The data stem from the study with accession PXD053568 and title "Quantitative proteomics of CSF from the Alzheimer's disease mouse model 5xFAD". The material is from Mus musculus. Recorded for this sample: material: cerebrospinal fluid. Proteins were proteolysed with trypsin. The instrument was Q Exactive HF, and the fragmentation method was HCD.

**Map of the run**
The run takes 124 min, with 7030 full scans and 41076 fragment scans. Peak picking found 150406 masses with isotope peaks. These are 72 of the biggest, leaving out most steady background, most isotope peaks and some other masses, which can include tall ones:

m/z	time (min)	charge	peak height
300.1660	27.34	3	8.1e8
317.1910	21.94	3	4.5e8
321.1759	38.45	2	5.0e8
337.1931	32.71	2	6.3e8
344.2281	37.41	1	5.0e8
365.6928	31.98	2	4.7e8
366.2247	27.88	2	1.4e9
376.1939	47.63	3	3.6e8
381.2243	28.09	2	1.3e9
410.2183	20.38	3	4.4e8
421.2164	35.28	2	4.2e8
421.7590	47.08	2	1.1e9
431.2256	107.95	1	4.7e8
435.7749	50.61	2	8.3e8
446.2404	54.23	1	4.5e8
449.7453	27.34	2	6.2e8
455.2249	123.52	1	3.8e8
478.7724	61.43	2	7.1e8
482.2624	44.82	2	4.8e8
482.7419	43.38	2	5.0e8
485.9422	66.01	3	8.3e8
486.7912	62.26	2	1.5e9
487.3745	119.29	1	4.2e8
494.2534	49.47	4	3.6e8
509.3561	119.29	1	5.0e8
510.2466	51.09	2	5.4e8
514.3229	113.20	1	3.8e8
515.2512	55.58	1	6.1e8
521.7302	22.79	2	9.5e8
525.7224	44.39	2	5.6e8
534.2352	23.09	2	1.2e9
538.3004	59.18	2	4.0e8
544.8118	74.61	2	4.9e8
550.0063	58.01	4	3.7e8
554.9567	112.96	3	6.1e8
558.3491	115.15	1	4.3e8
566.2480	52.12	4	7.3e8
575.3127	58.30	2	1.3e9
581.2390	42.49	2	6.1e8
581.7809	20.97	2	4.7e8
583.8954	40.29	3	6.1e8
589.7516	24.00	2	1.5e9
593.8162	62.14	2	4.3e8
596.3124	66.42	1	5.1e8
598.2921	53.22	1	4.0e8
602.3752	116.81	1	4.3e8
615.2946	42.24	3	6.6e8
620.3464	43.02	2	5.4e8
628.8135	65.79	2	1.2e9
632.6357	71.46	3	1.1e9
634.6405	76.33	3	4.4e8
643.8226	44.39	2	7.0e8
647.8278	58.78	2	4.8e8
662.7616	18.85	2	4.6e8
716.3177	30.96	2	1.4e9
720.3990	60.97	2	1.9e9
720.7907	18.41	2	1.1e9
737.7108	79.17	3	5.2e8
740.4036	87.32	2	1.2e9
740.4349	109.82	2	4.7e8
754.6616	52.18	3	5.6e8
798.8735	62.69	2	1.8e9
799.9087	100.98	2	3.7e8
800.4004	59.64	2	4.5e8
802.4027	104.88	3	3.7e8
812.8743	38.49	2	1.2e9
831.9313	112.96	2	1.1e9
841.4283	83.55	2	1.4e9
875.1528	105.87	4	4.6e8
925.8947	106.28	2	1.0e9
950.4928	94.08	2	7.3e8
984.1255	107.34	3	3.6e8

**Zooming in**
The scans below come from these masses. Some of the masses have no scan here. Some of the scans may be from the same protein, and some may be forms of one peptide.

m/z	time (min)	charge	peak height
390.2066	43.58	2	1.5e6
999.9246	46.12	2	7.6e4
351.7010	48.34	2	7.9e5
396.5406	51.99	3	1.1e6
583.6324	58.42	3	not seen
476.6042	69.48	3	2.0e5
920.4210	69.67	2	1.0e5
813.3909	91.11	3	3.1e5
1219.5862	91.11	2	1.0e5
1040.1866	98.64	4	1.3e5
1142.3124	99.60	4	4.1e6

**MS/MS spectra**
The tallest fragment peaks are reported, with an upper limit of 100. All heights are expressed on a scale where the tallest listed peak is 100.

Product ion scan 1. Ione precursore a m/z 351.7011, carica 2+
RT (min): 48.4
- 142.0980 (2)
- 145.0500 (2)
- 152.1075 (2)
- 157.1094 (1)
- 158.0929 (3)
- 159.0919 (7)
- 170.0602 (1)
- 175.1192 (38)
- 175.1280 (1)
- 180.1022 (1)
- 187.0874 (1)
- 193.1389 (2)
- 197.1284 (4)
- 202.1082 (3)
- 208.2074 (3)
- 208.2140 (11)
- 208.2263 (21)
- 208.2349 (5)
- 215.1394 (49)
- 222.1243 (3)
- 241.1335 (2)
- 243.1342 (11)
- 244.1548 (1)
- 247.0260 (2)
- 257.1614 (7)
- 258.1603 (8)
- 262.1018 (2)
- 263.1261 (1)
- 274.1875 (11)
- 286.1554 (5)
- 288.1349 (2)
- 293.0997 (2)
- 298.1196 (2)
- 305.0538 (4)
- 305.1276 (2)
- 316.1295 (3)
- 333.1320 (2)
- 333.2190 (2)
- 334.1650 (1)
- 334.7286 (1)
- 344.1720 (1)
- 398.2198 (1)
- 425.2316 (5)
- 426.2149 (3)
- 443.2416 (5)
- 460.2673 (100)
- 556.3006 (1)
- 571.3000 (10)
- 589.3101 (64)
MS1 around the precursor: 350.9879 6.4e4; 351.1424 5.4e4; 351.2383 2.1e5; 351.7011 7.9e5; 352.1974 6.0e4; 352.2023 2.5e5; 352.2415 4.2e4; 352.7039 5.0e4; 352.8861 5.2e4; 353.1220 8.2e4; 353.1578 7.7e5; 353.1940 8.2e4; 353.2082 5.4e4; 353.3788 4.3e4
Match: unidentified

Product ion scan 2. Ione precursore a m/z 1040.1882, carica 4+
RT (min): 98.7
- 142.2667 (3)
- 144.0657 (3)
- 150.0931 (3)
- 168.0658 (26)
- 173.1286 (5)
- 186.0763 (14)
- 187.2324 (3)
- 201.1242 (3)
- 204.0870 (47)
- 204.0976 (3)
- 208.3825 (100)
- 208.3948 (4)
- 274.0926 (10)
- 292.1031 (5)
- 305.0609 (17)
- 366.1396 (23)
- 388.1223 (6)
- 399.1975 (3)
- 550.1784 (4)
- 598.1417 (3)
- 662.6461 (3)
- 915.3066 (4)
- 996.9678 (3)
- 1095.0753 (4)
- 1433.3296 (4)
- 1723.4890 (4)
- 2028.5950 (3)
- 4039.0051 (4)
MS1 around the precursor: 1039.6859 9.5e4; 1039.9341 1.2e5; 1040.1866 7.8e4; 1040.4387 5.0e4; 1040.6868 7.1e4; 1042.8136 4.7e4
Match: unidentified

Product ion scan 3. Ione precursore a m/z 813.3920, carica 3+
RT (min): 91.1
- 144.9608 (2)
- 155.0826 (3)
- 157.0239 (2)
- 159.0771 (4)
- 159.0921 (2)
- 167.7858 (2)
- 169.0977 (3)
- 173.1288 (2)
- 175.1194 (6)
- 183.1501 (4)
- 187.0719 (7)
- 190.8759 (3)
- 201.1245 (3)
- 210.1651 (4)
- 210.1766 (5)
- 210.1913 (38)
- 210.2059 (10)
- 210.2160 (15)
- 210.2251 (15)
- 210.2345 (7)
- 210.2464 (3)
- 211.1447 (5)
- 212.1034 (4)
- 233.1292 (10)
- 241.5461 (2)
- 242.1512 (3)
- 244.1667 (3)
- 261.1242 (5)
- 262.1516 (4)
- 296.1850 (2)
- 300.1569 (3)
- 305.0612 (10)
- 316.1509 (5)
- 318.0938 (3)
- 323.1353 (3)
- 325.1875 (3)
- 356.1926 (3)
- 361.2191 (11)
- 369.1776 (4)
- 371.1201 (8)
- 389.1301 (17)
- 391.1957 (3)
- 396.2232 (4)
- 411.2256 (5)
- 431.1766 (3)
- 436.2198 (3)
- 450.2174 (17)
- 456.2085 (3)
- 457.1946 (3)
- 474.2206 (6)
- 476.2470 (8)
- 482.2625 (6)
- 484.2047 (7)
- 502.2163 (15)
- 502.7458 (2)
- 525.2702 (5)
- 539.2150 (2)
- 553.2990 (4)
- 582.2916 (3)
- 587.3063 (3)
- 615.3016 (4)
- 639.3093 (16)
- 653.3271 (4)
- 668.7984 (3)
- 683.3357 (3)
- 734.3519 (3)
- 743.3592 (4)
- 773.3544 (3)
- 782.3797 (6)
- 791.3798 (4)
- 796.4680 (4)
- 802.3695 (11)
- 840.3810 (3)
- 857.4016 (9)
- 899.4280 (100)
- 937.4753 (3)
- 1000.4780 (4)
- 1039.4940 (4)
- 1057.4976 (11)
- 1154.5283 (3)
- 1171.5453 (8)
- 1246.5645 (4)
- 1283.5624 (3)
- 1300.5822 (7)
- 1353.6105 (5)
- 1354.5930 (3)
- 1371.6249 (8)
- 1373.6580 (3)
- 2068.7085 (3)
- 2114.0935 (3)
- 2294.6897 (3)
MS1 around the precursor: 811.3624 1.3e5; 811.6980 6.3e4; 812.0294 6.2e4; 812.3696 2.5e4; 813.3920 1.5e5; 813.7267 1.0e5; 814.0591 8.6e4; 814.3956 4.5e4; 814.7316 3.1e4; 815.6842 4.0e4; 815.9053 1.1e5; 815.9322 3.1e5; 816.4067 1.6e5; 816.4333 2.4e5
Match: ADSDILQNPLAENGTPYYDVSR
Posterior probability: 0.99
Matched peaks: 159.0771 a2, 175.1194 y1, 183.1501 internal PL-CO, 187.0719 b2, 211.1447 internal PL, 212.1034 internal NP, 233.1292 internal PY-CO, 242.1512 internal LQ, 261.1242 internal PY, 262.1516 y2, 316.1509 internal SDI, 318.0938 internal DSD, 325.1875 internal NPL, 356.1926 internal LQN, 361.2191 y3, 371.1201 b4-H2O, 389.1301 b4, 396.2232 internal NPLA, 411.2256 internal PLAE, 431.1766 internal DSDI, 450.2174 y7(2+), 474.2206 a5, 476.2470 y4, 484.2047 b5-H2O, 502.2163 b5, 525.2702 internal PLAEN, 539.2150 internal PYYD, 582.2916 internal PLAENG, 587.3063 a6, 615.3016 b6, 639.3093 y5, 743.3592 b7, 782.3797 y14-H2O(2+), 791.3798 y14(2+), 802.3695 y6, 840.3810 b8-NH3, 857.4016 b8, 899.4280 y7, 1000.4780 y8, 1039.4940 y9-H2O, 1057.4976 y9, 1171.5453 y10, 1283.5624 y11-NH3, 1300.5822 y11, 1353.6105 y12-H2O, 1354.5930 y12-NH3, 1371.6249 y12

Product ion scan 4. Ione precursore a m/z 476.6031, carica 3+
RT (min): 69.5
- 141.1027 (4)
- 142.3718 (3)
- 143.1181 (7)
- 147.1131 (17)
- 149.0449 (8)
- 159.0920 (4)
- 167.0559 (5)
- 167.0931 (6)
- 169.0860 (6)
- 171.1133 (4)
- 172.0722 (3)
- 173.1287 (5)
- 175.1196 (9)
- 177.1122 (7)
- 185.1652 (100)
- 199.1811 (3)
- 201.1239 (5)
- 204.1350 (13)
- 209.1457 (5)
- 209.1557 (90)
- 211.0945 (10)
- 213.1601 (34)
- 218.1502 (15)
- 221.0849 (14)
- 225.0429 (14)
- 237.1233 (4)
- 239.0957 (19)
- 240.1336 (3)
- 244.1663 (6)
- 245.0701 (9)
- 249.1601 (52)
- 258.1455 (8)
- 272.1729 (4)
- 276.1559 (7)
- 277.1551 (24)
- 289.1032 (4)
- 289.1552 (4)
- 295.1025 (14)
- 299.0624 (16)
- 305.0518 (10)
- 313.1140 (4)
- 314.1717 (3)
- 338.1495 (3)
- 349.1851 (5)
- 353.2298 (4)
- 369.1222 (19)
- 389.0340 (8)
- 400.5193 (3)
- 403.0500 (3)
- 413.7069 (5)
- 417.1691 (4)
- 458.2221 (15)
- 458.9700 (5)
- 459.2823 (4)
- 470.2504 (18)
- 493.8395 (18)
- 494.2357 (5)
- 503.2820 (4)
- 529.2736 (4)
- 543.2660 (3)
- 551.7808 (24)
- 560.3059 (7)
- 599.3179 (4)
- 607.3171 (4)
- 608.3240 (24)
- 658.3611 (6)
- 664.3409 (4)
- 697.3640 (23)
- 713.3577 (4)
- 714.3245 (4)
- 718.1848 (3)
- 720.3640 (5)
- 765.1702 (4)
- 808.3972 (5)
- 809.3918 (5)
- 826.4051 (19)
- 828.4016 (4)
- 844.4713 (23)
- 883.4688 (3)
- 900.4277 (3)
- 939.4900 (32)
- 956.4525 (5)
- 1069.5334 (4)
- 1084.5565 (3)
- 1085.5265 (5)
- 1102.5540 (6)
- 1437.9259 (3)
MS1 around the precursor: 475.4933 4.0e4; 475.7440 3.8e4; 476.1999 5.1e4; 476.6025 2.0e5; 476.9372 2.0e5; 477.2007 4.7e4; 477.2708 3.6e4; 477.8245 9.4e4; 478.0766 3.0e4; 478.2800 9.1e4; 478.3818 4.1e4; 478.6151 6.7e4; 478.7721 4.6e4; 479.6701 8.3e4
Match: none found

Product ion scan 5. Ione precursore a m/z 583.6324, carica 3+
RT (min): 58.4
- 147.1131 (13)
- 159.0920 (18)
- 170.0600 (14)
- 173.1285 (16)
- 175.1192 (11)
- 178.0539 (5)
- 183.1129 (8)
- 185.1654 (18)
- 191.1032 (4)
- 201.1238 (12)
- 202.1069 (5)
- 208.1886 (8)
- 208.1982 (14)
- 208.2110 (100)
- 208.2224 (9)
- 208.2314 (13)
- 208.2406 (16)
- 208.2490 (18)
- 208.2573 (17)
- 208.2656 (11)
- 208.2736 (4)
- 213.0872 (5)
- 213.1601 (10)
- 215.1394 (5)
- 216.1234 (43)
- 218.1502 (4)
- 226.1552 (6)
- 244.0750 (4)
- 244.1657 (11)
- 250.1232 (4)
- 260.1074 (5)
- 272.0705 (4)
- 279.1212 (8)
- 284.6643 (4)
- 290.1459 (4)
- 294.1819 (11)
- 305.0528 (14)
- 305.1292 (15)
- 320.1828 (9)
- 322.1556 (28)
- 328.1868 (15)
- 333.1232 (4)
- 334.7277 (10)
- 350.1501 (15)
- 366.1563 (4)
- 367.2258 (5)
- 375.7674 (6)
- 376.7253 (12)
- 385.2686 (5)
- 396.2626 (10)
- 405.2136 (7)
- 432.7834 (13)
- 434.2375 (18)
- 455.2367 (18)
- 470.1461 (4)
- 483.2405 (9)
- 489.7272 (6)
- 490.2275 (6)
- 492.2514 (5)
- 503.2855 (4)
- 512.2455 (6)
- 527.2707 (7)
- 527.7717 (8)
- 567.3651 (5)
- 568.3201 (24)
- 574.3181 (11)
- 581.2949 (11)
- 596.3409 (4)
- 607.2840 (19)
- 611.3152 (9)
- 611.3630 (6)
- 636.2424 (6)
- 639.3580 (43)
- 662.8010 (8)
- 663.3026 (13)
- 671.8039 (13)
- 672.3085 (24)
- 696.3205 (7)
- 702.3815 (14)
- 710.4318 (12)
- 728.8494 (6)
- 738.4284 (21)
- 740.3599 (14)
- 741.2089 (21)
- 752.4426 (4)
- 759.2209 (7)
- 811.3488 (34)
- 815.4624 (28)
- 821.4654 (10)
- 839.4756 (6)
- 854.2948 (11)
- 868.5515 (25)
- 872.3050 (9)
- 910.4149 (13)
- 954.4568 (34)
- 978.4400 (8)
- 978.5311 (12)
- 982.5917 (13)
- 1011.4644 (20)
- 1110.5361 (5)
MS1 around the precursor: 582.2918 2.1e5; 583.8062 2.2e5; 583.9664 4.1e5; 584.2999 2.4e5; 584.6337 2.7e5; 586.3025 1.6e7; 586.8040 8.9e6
Match: RPSNLAVTVDDSAEFK
Posterior probability: 0.99
Matched peaks: 147.1131 y1, 284.6643 b5(2+), 294.1819 y2, 320.1828 b6(2+), 405.2136 y3-H2O, 455.2367 b4, 568.3201 b5, 581.2949 y5, 611.3630 a6, 639.3580 b6, 696.3205 y6, 710.4318 a7, 738.4284 b7, 811.3488 y7, 821.4654 b8-H2O, 839.4756 b8, 910.4149 y8, 1011.4644 y9, 1110.5361 y10

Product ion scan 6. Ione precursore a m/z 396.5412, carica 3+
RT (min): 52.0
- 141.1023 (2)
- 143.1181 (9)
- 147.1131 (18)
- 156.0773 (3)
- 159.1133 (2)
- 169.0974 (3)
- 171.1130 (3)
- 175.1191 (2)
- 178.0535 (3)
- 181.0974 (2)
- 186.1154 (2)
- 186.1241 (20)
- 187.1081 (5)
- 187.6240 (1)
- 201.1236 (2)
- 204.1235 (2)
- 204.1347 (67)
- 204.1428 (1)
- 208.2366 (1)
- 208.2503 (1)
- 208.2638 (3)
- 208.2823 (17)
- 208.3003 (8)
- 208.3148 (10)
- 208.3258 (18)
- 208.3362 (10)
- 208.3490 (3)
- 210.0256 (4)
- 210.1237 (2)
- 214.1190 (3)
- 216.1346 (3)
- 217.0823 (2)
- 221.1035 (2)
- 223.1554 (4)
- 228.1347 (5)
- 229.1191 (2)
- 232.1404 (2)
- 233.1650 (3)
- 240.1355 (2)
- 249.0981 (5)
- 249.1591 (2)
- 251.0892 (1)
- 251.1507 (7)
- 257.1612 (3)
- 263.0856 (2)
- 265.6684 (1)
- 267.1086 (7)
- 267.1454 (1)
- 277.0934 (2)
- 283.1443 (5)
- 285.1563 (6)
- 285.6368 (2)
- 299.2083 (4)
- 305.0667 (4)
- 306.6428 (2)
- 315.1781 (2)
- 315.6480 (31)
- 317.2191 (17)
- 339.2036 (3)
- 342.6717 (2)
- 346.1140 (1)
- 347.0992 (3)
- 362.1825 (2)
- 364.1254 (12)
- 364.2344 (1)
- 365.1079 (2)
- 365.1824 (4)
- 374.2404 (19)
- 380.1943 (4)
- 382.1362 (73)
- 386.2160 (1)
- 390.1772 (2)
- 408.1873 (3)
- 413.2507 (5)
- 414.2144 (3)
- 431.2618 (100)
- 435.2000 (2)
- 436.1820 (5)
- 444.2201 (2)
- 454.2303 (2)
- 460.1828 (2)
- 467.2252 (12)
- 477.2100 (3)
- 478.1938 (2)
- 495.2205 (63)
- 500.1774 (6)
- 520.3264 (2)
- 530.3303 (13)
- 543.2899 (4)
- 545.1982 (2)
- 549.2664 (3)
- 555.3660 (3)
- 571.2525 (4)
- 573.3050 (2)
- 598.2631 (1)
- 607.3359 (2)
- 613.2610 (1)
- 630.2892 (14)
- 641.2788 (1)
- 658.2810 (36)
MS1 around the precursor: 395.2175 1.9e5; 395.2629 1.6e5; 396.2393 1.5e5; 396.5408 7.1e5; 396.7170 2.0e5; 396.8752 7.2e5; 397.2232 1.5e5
Match: DEHLYVGGLGK
Posterior probability: 0.99
Matched peaks: 143.1181 internal GL-CO, 147.1131 y1, 159.1133 y3(2+), 171.1130 internal GL, 186.1241 y2-H2O, 187.1081 y2-NH3, 187.6240 y4(2+), 204.1347 y2, 214.1190 internal VGG, 216.1346 y5(2+), 217.0823 a2, 223.1554 internal HL-CO, 228.1347 internal GGL, 249.0981 internal EH-H2O, 251.1507 internal HL, 265.6684 y6(2+), 267.1086 internal EH, 285.1563 internal GGLG, 299.2083 y3-H2O, 317.2191 y3, 362.1825 internal EHL-H2O, 364.1254 b3-H2O, 374.2404 y4, 380.1943 internal EHL, 382.1362 b3, 414.2144 internal HLY, 431.2618 y5, 467.2252 a4, 477.2100 b4-H2O, 495.2205 b4, 530.3303 y6, 630.2892 a5, 658.2810 b5

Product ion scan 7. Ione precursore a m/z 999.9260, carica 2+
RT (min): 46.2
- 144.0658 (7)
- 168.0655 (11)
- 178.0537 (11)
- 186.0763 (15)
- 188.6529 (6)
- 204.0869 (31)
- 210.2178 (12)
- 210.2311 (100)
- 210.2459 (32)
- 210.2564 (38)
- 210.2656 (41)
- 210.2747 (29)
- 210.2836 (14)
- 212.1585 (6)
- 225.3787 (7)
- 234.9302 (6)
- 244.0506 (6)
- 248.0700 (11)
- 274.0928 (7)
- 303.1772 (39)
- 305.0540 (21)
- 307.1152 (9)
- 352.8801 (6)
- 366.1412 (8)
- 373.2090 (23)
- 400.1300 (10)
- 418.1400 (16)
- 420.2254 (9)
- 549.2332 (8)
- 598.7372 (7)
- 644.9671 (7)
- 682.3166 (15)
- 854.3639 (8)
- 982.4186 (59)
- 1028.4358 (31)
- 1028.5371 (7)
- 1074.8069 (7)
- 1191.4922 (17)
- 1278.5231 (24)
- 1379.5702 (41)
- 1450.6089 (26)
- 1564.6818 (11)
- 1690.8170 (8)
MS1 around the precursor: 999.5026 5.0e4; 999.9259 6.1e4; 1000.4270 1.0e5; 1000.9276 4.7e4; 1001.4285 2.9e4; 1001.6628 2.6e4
Match: C(cam)SSTLATSYSSGDYTDQR
Posterior probability: 0.99
Matched peaks: 248.0700 b2, 303.1772 y2, 373.2090 internal STLA, 418.1400 b4-H2O, 549.2332 b5, 682.3166 y5, 854.3639 y7, 1028.4358 y9, 1191.4922 y10, 1278.5231 y11, 1379.5702 y12, 1450.6089 y13

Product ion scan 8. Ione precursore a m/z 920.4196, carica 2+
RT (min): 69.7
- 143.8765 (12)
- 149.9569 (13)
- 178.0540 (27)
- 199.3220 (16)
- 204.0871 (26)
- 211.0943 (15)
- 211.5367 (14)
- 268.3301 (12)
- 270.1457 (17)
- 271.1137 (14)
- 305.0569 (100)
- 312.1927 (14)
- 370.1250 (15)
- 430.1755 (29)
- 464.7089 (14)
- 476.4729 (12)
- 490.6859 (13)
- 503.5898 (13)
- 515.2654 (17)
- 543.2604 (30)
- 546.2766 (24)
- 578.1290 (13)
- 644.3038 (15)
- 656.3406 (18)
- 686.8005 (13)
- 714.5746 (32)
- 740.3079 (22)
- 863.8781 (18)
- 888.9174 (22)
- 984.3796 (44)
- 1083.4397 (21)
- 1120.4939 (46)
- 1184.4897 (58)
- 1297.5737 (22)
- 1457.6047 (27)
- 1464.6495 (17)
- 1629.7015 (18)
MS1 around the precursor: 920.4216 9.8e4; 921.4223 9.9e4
Match: IPTAC(cam)ITVEDAEMM(ox)SR
Posterior probability: 0.50
Alternatives: IPTAC(cam)ITVEDAEM(ox)MSR, 0.50
Positional isomers that this scan does not fully resolve.
Matched peaks, taking the likeliest candidate: 270.1457 internal PTA, 312.1927 b3, 430.1755 internal PTAC(cam), 515.2654 a5, 543.2604 b5, 644.3038 internal PTAC(cam)IT, 656.3406 b6, 740.3079 y6, 863.8781 y15(2+), 984.3796 y8, 1083.4397 y9, 1120.4939 y10-CH4SO, 1184.4897 y10, 1297.5737 y11, 1457.6047 y12, 1464.6495 y13-CH4SO, 1629.7015 y14

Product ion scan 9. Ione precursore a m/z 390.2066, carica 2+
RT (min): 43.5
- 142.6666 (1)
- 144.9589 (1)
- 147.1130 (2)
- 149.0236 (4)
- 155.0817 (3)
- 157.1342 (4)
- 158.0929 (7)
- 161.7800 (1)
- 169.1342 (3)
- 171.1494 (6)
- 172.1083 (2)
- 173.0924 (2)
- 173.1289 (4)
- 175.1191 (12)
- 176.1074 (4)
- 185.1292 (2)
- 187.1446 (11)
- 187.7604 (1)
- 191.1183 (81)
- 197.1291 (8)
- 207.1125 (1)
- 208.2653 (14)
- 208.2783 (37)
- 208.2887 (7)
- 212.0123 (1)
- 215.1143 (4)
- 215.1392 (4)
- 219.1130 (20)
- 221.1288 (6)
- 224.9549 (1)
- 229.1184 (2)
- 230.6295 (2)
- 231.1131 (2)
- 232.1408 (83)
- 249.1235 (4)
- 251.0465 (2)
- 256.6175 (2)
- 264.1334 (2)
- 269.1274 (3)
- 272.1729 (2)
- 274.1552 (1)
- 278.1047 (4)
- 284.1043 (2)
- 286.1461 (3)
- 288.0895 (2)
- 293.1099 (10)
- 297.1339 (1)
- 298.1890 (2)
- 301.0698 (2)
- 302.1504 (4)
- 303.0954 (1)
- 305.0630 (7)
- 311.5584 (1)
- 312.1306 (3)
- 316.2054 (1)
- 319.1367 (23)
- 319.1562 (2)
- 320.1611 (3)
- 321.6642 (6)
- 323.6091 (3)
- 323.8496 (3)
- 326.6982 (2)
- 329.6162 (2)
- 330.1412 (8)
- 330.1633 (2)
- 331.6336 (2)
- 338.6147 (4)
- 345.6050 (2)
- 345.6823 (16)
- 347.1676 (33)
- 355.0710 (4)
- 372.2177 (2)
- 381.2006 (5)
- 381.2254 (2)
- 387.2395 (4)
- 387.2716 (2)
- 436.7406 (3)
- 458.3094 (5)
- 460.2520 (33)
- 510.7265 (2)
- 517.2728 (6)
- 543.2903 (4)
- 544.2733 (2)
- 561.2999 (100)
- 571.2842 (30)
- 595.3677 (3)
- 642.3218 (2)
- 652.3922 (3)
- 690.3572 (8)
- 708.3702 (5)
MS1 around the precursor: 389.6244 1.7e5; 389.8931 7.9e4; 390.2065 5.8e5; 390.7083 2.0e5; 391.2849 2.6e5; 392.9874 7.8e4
Match: AFTLDGR
Posterior probability: 0.99
Matched peaks: 158.0929 y1-NH3, 175.1191 y1, 187.1446 internal TL-CO, 191.1183 a2, 197.1291 internal TL-H2O, 215.1143 y2-NH3, 215.1392 internal TL, 219.1130 b2, 221.1288 internal FT-CO, 229.1184 internal LD, 230.6295 y4(2+), 231.1131 internal FT-H2O, 232.1408 y2, 249.1235 internal FT, 302.1504 b3-H2O, 320.1611 b3, 330.1412 y3-NH3, 345.6823 y6-H2O(2+), 347.1676 y3, 381.2006 prec-H2O(2+), 460.2520 y4, 543.2903 y5-H2O, 544.2733 y5-NH3, 561.2999 y5, 690.3572 y6-H2O, 708.3702 y6

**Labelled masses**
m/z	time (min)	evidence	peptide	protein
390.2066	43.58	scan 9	AFTLDGR	Cant1
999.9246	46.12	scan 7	C(cam)SSTLATSYSSGDYTDQR	Pcsk1
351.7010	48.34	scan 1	unknown	-
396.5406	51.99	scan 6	DEHLYVGGLGK	Cant1
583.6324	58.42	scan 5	RPSNLAVTVDDSAEFK	Robo1
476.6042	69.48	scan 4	unknown	-
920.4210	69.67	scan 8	IPTAC(cam)ITVEDAEMM(ox)SR (site uncertain)	Cpq
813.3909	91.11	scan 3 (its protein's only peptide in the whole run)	ADSDILQNPLAENGTPYYDVSR	Vip (rests on one peptide)
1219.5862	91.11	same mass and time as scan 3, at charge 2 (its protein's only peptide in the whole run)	ADSDILQNPLAENGTPYYDVSR	Vip (rests on one peptide)
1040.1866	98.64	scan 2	unknown	-
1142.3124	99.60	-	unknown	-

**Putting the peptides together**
- Scans 6 and 9: 2 peptides of Soluble calcium-activated nucleotidase 1 (Cant1, Q8VCF1). These scans cover residues 223-233 and 378-384 of its 403 residues.